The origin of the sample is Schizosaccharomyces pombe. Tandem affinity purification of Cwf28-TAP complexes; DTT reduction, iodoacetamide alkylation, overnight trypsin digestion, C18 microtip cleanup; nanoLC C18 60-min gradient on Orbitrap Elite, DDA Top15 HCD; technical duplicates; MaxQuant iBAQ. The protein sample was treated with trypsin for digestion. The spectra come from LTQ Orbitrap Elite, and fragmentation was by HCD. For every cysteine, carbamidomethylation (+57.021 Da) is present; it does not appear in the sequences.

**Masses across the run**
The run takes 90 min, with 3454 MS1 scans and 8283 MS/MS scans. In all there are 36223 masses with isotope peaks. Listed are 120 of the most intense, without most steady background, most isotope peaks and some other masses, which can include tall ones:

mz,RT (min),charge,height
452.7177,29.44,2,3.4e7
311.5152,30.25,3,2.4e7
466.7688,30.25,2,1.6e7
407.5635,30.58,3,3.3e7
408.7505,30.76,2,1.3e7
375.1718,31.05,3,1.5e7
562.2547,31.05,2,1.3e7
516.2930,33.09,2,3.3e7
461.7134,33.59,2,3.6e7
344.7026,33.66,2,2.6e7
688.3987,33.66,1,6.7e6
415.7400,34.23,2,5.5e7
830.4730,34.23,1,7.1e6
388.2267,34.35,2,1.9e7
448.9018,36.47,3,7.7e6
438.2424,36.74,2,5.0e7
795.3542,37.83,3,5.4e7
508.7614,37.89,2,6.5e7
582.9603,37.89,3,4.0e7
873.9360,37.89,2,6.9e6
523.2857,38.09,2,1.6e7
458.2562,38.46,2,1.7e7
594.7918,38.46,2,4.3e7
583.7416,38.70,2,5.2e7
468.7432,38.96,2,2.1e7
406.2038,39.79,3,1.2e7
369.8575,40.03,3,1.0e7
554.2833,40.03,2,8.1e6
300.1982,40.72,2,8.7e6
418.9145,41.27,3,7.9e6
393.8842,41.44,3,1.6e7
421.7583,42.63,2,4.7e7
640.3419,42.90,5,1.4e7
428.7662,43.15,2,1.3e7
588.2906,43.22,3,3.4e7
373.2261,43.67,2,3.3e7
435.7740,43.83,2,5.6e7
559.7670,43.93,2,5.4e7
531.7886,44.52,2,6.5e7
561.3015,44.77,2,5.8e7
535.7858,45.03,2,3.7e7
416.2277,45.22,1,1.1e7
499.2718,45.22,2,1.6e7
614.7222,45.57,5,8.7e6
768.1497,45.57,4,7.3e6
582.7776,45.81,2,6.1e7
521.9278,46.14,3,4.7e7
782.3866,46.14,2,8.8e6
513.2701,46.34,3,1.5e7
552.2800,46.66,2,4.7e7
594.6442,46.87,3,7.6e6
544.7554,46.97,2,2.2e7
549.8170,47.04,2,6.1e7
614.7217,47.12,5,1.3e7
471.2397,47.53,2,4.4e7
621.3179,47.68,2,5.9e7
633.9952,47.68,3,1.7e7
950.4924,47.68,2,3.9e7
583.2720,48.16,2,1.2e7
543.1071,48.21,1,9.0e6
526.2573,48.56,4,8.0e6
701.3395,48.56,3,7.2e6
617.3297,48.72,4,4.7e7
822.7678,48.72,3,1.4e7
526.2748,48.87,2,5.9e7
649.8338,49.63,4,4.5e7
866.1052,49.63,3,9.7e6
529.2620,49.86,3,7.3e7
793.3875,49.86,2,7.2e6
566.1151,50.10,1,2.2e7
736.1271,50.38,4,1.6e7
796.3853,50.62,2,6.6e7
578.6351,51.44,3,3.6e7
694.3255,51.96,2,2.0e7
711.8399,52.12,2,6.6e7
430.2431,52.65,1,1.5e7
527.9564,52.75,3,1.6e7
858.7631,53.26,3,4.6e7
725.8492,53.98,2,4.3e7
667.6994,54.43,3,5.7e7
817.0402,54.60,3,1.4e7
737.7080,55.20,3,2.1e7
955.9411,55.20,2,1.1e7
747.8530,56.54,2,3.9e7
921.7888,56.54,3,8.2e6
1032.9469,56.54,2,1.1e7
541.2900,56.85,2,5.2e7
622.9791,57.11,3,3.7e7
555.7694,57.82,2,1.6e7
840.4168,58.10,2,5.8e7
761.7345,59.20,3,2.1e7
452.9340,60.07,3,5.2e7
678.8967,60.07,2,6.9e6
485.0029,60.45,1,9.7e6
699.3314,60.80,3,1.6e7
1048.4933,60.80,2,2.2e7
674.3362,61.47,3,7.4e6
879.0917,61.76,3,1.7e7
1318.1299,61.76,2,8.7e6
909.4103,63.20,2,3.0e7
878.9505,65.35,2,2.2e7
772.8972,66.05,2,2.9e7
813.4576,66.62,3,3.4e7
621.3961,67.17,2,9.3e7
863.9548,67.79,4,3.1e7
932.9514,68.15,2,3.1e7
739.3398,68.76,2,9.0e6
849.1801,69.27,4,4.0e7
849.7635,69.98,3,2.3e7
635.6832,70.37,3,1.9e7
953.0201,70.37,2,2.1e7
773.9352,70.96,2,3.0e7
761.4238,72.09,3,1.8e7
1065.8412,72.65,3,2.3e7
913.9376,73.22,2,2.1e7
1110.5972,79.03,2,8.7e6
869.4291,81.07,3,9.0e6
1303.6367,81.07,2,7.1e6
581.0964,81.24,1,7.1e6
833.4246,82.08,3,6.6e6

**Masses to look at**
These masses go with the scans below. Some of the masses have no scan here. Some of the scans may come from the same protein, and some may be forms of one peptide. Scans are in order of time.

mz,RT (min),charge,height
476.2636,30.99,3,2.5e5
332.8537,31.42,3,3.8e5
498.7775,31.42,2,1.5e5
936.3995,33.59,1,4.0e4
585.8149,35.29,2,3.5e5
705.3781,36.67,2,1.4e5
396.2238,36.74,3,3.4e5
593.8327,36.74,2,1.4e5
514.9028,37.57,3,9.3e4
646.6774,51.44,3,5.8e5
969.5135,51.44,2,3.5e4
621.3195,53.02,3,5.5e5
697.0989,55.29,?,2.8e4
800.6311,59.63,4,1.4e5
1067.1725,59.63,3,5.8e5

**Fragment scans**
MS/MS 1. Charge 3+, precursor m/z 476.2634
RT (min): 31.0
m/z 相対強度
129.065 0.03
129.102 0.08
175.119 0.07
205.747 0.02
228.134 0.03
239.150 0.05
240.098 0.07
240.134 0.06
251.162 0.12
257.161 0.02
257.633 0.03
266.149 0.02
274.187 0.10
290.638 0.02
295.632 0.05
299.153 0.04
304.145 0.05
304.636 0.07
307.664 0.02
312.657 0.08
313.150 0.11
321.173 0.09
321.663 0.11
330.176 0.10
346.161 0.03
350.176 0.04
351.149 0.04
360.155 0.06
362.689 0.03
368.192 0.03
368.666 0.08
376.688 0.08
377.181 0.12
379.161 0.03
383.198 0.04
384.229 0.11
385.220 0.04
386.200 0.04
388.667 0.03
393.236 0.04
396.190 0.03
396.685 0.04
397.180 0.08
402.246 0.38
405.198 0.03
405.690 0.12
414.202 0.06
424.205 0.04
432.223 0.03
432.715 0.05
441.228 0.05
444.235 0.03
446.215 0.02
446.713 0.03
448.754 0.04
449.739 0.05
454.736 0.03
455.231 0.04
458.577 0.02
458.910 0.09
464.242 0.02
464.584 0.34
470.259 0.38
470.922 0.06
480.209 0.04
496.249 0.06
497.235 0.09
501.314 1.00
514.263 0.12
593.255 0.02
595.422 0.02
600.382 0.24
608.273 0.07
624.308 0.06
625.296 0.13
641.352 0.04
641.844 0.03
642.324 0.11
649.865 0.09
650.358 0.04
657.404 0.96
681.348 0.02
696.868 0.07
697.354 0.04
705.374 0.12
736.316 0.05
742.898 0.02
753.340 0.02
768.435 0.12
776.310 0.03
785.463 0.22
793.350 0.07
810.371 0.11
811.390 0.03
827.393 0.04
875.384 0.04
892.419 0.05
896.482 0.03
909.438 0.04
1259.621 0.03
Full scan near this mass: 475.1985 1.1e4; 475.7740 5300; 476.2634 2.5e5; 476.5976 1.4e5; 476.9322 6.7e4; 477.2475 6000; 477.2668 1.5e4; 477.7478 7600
Proposed peptides:
#1 QKEQQQGVVQVR	firm, 99%
Labelled peaks:
175.119,y1
228.134,VQ internal
239.150,b2-18
240.134,b2-17
251.162,y4(2+)
257.161,b2
257.633,b4(2+)
274.187,y2
312.657,b5-18(2+)
313.150,b5-17(2+)
321.663,b5(2+)
368.192,b3-18
376.688,b6-18(2+)
377.181,b6-17(2+)
385.220,y3-17
386.200,b3
393.236,y7(2+)
402.246,y3
405.198,b7-18(2+)
405.690,b7-17(2+)
414.202,b7(2+)
448.754,y8-17(2+)
454.736,b8-18(2+)
470.259,p-18(3+)
496.249,b4-18
497.235,b4-17
501.314,y4
514.263,b4
600.382,y5
624.308,b5-18
625.296,b5-17
641.352,y11-17(2+)
642.324,b5
649.865,y11(2+)
657.404,y6
768.435,y7-17
785.463,y7
810.371,b7-17
827.393,b7
909.438,b8-17

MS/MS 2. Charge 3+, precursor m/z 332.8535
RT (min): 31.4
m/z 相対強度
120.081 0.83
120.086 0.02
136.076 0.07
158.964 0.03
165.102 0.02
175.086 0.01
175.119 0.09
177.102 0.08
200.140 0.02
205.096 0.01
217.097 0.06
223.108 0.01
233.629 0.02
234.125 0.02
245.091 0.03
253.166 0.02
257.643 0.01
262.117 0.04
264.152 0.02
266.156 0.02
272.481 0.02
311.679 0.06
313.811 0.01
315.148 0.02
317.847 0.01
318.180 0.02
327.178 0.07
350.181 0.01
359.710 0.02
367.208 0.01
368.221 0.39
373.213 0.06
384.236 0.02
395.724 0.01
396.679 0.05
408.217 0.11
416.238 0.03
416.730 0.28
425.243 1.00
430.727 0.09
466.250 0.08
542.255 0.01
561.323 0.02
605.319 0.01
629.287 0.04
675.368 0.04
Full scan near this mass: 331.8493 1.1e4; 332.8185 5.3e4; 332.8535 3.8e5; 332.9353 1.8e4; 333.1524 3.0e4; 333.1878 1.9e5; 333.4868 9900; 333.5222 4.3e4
Proposed peptides:
#1 FNIRPGHR	firm, 99%
Labelled peaks:
120.081,immonium F
175.119,y1
233.629,y4(2+)
234.125,a2
245.091,b2-17
257.643,b4-17(2+)
262.117,b2
266.156,b4(2+)
311.679,y5(2+)
327.178,p-17(3+)
359.710,y6-17(2+)
368.221,y6(2+)
384.236,NIR internal
416.730,y7-17(2+)
425.243,y7(2+)
466.250,y4
605.319,y5-17

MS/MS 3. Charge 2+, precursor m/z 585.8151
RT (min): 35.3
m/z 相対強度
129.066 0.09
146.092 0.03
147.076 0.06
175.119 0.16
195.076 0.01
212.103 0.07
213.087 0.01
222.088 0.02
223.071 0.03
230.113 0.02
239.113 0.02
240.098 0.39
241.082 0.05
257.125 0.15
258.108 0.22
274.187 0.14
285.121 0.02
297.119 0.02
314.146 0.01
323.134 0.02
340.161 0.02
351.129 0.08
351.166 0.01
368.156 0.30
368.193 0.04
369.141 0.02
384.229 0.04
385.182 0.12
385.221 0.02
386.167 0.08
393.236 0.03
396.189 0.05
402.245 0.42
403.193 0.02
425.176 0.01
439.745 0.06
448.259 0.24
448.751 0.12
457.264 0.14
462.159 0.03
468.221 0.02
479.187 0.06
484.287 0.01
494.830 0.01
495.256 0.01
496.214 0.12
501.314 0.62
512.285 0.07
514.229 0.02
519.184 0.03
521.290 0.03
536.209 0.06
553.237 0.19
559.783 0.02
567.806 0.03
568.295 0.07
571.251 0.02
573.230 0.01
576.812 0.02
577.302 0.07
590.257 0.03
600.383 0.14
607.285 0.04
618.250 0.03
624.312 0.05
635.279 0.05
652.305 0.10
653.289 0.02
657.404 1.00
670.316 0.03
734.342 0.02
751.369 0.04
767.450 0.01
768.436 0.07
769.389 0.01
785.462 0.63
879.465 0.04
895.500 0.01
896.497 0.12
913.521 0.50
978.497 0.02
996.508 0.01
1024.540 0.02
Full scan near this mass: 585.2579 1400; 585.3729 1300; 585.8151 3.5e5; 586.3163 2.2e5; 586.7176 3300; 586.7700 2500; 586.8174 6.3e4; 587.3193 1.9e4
Against scan 1, this peptide measures about 256.15 Da lighter. Recurring here: that scan's y1, y2, y3, y4, y5, y6, y7 and y7(2+). Shifted by that mass: that scan's b4 to 258.108 (b2 here), b5 to 386.167 (b3 here), b7 to 571.251 (b5 here).
Proposed peptides:
#1 EQQQGVVQVR	firm, 99%
Labelled peaks:
175.119,y1
230.113,a2
240.098,b2-18
241.082,b2-17
257.125,QQ internal
258.108,b2
274.187,y2
314.146,QQG internal
368.156,b3-18
369.141,b3-17
385.182,QQQ internal
385.221,y3-17
386.167,b3
393.236,y7(2+)
402.245,y3
448.751,y8-17(2+)
457.264,y8(2+)
484.287,y4-17
496.214,b4-18
501.314,y4
514.229,b4
521.290,y9(2+)
553.237,b5-18
571.251,b5
576.812,p-18(2+)
577.302,p-17(2+)
600.383,y5
652.305,b6-18
653.289,b6-17
657.404,y6
670.316,b6
751.369,b7-18
768.436,y7-17
769.389,b7
785.462,y7
896.497,y8-17
913.521,y8
978.497,b9-18
996.508,b9

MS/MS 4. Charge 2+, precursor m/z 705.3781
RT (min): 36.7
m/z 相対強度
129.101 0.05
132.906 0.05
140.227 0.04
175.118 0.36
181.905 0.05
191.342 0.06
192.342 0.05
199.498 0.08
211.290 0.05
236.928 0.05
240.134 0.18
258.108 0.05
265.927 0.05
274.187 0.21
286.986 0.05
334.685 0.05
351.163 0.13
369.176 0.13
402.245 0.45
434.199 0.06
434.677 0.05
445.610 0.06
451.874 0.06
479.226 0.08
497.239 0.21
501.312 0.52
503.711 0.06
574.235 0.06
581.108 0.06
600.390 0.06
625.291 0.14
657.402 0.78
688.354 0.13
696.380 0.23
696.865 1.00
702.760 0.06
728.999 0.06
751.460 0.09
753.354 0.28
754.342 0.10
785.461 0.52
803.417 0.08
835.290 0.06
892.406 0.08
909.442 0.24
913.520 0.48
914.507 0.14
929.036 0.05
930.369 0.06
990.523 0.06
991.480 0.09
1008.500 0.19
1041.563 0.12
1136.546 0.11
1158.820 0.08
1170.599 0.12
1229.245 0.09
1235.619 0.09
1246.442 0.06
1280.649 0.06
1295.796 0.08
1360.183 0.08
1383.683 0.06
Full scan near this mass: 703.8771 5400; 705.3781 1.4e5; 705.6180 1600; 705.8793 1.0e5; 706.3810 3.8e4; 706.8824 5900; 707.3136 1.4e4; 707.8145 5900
Relative to scan 1, the neutral mass is about 17.03 Da lighter. Shared peaks include that scan's y1, y2, y3, y4, y5, y6 and y7. Shifted by that mass: scan 1's b2 to 240.134, b3 to 369.176, b4 to 497.239, b5 to 625.291.
Proposed peptides:
#1 [Gln->pyro-Glu]-QKEQQQGVVQVR	firm, 99%
Labelled peaks:
175.118,y1
240.134,b2
258.108,EQ internal
274.187,y2
351.163,b3-18
369.176,b3
402.245,y3
479.226,b4-18
497.239,b4
501.312,y4
600.390,y5
625.291,b5
657.402,y6
696.380,p-18(2+)
696.865,p-17(2+)
753.354,b6
785.461,y7
892.406,b8-17
909.442,b8
913.520,y8
991.480,b9-17
1008.500,b9
1235.619,b11

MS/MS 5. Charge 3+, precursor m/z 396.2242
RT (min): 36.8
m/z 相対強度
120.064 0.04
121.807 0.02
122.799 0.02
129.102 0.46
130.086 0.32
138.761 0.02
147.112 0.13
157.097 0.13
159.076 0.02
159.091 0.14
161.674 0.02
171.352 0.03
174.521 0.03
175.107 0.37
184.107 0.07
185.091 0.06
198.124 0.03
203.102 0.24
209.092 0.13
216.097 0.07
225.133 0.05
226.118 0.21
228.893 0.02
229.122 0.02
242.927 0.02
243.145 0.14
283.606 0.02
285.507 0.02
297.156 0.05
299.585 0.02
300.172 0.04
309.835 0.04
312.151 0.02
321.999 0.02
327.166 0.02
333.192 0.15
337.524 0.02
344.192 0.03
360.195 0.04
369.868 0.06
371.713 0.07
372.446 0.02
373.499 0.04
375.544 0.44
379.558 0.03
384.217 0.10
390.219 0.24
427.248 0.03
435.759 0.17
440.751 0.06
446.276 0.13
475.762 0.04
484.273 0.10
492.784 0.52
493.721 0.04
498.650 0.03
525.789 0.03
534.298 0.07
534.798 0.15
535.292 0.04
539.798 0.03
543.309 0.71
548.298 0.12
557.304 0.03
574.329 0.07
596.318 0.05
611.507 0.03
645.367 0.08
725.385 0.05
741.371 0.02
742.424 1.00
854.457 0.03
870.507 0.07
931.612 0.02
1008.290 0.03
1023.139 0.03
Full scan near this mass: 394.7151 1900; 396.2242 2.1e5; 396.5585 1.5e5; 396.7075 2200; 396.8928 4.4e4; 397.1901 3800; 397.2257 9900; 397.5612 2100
Proposed peptides:
#1 TTNKPAQLWK	firm, 99%
Labelled peaks:
129.102,y1-18
130.086,y1-17
147.112,y1
159.091,immonium W
175.107,a2
185.091,b2-18
203.102,b2
216.097,TN internal
243.145,NK internal
297.156,PAQ internal
300.172,LW internal
333.192,y2
344.192,TNK internal
371.713,y6(2+)
390.219,p-18(3+)
427.248,y7-17(2+)
435.759,y7(2+)
446.276,y3
484.273,y8-17(2+)
492.784,y8(2+)
534.298,y9-18(2+)
534.798,y9-17(2+)
543.309,y9(2+)
557.304,y4-17
574.329,y4
596.318,PAQLW internal
645.367,y5
725.385,y6-17
742.424,y6
854.457,b8
870.507,y7

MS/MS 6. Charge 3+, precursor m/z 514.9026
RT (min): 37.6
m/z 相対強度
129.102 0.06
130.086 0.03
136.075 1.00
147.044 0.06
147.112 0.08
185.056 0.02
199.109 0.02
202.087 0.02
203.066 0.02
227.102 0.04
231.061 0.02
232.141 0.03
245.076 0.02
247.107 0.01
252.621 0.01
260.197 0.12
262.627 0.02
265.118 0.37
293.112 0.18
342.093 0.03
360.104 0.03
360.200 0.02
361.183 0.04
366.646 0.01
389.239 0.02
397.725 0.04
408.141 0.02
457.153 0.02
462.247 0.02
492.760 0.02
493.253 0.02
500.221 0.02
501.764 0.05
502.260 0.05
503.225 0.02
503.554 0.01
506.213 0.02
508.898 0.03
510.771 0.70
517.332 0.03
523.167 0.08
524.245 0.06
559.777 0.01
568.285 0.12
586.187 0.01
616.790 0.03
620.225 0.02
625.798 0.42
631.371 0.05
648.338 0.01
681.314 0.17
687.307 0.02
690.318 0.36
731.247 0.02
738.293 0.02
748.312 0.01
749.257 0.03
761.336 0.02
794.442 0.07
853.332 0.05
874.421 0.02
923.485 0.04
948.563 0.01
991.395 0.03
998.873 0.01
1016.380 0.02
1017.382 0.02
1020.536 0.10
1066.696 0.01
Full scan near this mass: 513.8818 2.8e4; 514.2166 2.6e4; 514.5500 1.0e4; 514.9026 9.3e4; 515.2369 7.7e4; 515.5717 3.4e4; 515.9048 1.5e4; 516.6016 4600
Proposed peptides:
#1 YEDDPEYNKELK	firm, 99%
Labelled peaks:
129.102,y1-18
130.086,y1-17
136.075,immonium Y
147.112,y1
199.109,PE-28 internal
203.066,DD-28 internal
227.102,PE internal
231.061,DD internal
245.076,ED internal
260.197,y2
265.118,a2
293.112,b2
342.093,EDD-18 internal
360.104,EDD internal
389.239,y3
397.725,y6(2+)
408.141,b3
457.153,EDDP internal
462.247,y7(2+)
501.764,y8-18(2+)
502.260,y8-17(2+)
508.898,p-18(3+)
510.771,y8(2+)
517.332,y4
523.167,b4
559.777,y9-17(2+)
568.285,y9(2+)
616.790,y10-18(2+)
620.225,b5
625.798,y10(2+)
631.371,y5
681.314,y11-18(2+)
690.318,y11(2+)
731.247,b6-18
749.257,b6
794.442,y6
923.485,y7
1020.536,y8

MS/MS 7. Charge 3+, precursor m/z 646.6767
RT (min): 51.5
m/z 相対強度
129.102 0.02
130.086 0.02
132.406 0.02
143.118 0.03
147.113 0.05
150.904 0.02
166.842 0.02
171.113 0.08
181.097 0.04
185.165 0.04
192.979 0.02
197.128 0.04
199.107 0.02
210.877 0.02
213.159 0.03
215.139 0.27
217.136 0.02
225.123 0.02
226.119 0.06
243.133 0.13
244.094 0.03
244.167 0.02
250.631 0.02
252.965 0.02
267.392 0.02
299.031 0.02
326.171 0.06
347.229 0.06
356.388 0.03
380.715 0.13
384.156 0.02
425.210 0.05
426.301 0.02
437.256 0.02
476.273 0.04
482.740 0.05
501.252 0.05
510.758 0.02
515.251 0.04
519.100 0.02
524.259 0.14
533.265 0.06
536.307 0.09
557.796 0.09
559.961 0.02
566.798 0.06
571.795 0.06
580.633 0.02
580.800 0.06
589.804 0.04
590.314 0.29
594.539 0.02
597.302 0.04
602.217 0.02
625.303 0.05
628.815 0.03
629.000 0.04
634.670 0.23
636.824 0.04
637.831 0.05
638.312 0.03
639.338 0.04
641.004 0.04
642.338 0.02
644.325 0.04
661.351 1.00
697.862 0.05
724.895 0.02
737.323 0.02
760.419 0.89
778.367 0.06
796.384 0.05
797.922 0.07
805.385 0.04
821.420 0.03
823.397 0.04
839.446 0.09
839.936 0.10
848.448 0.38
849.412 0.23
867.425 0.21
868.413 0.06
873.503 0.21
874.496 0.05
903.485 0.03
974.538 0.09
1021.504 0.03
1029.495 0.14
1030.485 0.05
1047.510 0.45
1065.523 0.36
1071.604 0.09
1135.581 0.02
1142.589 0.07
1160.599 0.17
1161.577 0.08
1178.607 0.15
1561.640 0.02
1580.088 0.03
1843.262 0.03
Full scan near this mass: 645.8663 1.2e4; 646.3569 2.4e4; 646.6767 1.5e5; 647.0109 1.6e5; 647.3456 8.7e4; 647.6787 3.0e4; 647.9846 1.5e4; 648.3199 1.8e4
Proposed peptides:
#1 ELTSLHDAPTIVANESLK	firm, 99%
Labelled peaks:
129.102,y1-18
130.086,y1-17
143.118,VA-28 internal
147.113,y1
171.113,VA internal
181.097,PT-18 internal
185.165,IV-28 internal
199.107,PT internal
213.159,IV internal
215.139,a2
225.123,b2-18
243.133,b2
244.094,NE internal
326.171,b3-18
347.229,y3
380.715,y7(2+)
425.210,b8-18(2+)
437.256,y8(2+)
476.273,y4
482.740,b9(2+)
524.259,b10-18(2+)
533.265,b10(2+)
536.307,y10(2+)
580.800,b11-18(2+)
589.804,b11(2+)
590.314,y5
639.338,b12(2+)
641.004,p-17(3+)
644.325,y6-17
661.351,y6
697.862,y13(2+)
760.419,y7
778.367,b7-18
796.384,b7
797.922,y15(2+)
839.446,y16-18(2+)
839.936,y16-17(2+)
848.448,y16(2+)
849.412,b8-18
867.425,b8
873.503,y8
1047.510,b10-18
1065.523,b10
1071.604,y10
1160.599,b11-18
1178.607,b11

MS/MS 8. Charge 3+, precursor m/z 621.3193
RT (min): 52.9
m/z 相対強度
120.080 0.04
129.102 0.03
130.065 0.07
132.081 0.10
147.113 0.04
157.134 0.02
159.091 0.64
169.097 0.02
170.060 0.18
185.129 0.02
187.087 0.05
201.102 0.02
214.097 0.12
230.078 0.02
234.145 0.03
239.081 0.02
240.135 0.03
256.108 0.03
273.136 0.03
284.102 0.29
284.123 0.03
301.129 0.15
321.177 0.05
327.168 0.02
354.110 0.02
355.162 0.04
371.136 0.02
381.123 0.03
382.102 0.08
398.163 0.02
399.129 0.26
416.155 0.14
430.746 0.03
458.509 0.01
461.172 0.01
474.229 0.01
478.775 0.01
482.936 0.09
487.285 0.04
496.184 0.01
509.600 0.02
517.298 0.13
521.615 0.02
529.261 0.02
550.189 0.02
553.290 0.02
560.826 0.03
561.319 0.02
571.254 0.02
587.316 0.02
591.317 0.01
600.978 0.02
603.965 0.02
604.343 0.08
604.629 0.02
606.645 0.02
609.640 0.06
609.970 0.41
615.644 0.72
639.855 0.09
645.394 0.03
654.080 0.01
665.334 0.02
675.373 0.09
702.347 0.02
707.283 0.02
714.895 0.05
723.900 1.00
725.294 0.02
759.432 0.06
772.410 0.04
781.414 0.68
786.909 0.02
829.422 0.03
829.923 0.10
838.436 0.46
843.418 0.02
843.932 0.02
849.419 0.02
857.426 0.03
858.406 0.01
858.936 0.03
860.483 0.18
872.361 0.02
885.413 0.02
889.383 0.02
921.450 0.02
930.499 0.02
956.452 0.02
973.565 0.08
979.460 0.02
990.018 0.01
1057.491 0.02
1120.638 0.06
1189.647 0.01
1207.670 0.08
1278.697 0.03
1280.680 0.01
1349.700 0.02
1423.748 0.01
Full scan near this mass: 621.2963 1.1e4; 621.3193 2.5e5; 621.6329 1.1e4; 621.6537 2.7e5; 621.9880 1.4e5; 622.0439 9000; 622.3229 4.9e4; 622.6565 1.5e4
Proposed peptides:
#1 WNDPAASFLTNKPVSSK	firm, 99%
Labelled peaks:
120.080,immonium F
129.102,y1-18
147.113,y1
159.091,immonium W
169.097,PA internal
230.078,ND internal
234.145,y2
240.135,PAA internal
273.136,a2
284.102,b2-17
284.123,DPA internal
301.129,b2
321.177,y3
327.168,PAAS internal
355.162,DPAA internal
399.129,b3-17
416.155,b3
430.746,y8(2+)
478.775,y9-17(2+)
482.936,y14(3+)
487.285,y9(2+)
496.184,b4-17
517.298,y5
560.826,y10(2+)
587.316,PAASFL internal
604.343,y11(2+)
615.644,p-17(3+)
639.855,y12(2+)
645.394,y6
675.373,y13(2+)
714.895,y14-18(2+)
723.900,y14(2+)
725.294,b7-17
759.432,y7
772.410,y15-18(2+)
781.414,y15(2+)
829.422,y16-18(2+)
829.923,y16-17(2+)
838.436,y16(2+)
849.419,b16-18(2+)
860.483,y8
872.361,b8-17
889.383,b8
973.565,y9
1120.638,y10
1189.647,y11-18
1207.670,y11
1278.697,y12

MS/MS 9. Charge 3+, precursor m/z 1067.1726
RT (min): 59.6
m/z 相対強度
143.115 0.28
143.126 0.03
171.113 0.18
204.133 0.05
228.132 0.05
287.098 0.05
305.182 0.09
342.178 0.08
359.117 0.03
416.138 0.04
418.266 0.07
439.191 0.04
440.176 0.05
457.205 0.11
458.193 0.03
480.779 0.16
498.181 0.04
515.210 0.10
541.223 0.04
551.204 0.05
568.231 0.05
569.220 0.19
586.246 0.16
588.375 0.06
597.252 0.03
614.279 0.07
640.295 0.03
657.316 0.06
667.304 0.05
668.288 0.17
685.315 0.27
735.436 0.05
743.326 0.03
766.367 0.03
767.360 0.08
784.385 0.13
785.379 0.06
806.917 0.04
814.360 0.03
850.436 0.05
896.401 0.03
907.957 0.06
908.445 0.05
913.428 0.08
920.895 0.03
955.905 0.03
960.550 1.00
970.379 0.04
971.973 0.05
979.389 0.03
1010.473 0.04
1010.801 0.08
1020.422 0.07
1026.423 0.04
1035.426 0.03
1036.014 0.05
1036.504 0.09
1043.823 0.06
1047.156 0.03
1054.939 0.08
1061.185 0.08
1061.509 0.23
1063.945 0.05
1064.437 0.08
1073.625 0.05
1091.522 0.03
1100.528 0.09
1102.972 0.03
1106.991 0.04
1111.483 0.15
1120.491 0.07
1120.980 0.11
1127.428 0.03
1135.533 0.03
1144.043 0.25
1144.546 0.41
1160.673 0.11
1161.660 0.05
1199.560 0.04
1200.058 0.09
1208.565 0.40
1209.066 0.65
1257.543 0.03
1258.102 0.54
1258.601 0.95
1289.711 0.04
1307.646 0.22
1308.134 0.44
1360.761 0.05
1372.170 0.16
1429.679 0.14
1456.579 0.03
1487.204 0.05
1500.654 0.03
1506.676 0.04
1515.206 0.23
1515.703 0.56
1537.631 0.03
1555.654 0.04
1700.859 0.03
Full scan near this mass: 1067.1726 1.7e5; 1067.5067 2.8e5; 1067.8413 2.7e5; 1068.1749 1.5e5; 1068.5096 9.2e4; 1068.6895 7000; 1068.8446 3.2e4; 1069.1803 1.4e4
Proposed peptides:
#1 AVGNDEVVESEQQDSHDAESIPQFGLLTGK	firm, 99%
Labelled peaks:
143.115,a2
171.113,b2
204.133,y2
228.132,b3
287.098,GND internal
305.182,y3
342.178,b4
416.138,GNDE internal
418.266,y4
439.191,b5-18
440.176,b5-17
457.205,b5
480.779,y9(2+)
568.231,b6-18
569.220,b6-17
586.246,b6
588.375,y6
657.316,a7
667.304,b7-18
668.288,b7-17
685.315,b7
735.436,y7
766.367,b8-18
767.360,b8-17
784.385,b8
806.917,y15(2+)
850.436,y16(2+)
896.401,b9-17
907.957,y17(2+)
913.428,b9
955.905,b18(2+)
960.550,y9
971.973,y18(2+)
1010.473,y28(3+)
1010.801,y28(3+) 13C
1020.422,b19(2+)
1036.014,y19(2+)
1054.939,b20-18(2+)
1061.185,p-18(3+)
1061.509,p-17(3+)
1063.945,b20(2+)
1073.625,y10
1091.522,y20-18(2+)
1100.528,y20(2+)
1111.483,b11-18
1120.491,b21(2+)
1135.533,y21-17(2+)
1144.043,y21(2+)
1144.546,y21(2+) 13C
1160.673,y11
1199.560,y22-18(2+)
1200.058,y22-17(2+)
1208.565,y22(2+)
1209.066,y22(2+) 13C
1257.543,b12
1258.102,y23(2+)
1258.601,y23(2+) 13C
1289.711,y12
1307.646,y24(2+)
1360.761,y13
1372.170,y25(2+)
1429.679,y26(2+)
1500.654,b14
1506.676,y28-17(2+)
1515.206,y28(2+)
1515.703,y28(2+) 13C

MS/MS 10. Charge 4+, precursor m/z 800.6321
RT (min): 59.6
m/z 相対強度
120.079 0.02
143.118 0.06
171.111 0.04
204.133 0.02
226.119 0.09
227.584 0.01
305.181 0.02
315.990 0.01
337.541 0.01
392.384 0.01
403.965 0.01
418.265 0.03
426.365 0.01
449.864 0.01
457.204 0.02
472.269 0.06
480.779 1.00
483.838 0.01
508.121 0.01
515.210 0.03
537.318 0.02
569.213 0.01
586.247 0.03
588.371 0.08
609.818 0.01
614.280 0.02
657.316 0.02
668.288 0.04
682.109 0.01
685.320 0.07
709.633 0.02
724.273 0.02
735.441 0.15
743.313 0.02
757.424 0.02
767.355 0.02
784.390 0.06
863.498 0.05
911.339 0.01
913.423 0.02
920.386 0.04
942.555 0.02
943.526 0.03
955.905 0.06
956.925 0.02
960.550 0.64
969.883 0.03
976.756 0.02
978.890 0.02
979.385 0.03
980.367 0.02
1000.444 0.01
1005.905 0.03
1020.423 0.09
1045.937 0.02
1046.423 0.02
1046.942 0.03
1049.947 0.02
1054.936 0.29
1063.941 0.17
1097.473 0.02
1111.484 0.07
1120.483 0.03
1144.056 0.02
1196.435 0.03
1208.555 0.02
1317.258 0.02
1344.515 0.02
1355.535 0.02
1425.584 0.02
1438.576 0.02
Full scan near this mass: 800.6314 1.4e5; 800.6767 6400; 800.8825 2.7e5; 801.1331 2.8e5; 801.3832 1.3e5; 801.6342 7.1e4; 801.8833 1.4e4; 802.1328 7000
Same neutral mass as scan 9, in a different charge state and at about the same time. Recurring here: scan 9's y3, y4, y6, y7, y9, y9(2+), y21(2+) and y22(2+).
Proposed peptides:
#1 AVGNDEVVESEQQDSHDAESIPQFGLLTGK	firm, 99%
Labelled peaks:
120.079,immonium F
143.118,a2
171.111,b2
204.133,y2
226.119,PQ internal
305.181,y3
418.265,y4
457.204,b5
472.269,y9-17(2+)
480.779,y9(2+)
537.318,y10(2+)
569.213,b6-17
586.247,b6
588.371,y6
657.316,a7
668.288,b7-17
685.320,b7
735.441,y7
767.355,b8-17
784.390,b8
863.498,y8
913.423,b9
920.386,b17(2+)
943.526,y9-17
955.905,b18(2+)
960.550,y9
1000.444,b10
1020.423,b19(2+)
1054.936,b20-18(2+)
1063.941,b20(2+)
1111.484,b11-18
1120.483,b21(2+)
1144.056,y21(2+)
1208.555,y22(2+)

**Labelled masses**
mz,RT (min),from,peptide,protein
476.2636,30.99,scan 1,QKEQQQGVVQVR,cwf26
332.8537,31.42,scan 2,FNIRPGHR,cwf26
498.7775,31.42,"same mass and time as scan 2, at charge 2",FNIRPGHR,cwf26
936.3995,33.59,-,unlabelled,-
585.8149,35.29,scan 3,EQQQGVVQVR,cwf26
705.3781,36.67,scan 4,[Gln->pyro-Glu]-QKEQQQGVVQVR,cwf26
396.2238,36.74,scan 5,TTNKPAQLWK,cwf26
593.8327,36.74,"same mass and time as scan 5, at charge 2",TTNKPAQLWK,cwf26
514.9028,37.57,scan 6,YEDDPEYNKELK,cwf26
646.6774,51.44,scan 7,ELTSLHDAPTIVANESLK,cwf26
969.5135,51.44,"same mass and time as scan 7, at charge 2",ELTSLHDAPTIVANESLK,cwf26
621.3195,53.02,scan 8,WNDPAASFLTNKPVSSK,cwf26
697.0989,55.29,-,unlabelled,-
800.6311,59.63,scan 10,AVGNDEVVESEQQDSHDAESIPQFGLLTGK,cwf26
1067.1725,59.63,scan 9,AVGNDEVVESEQQDSHDAESIPQFGLLTGK,cwf26

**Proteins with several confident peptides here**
- Scans 1, 2, 3, 4, 5, 6, 7, 8, 9 and 10: 8 peptides of Pre-mRNA-splicing factor cwf26 (cwf26, O94417). These scans cover residues 55-72, 86-125, 188-199, 219-230, 235-251 and 263-270 of its 306 residues.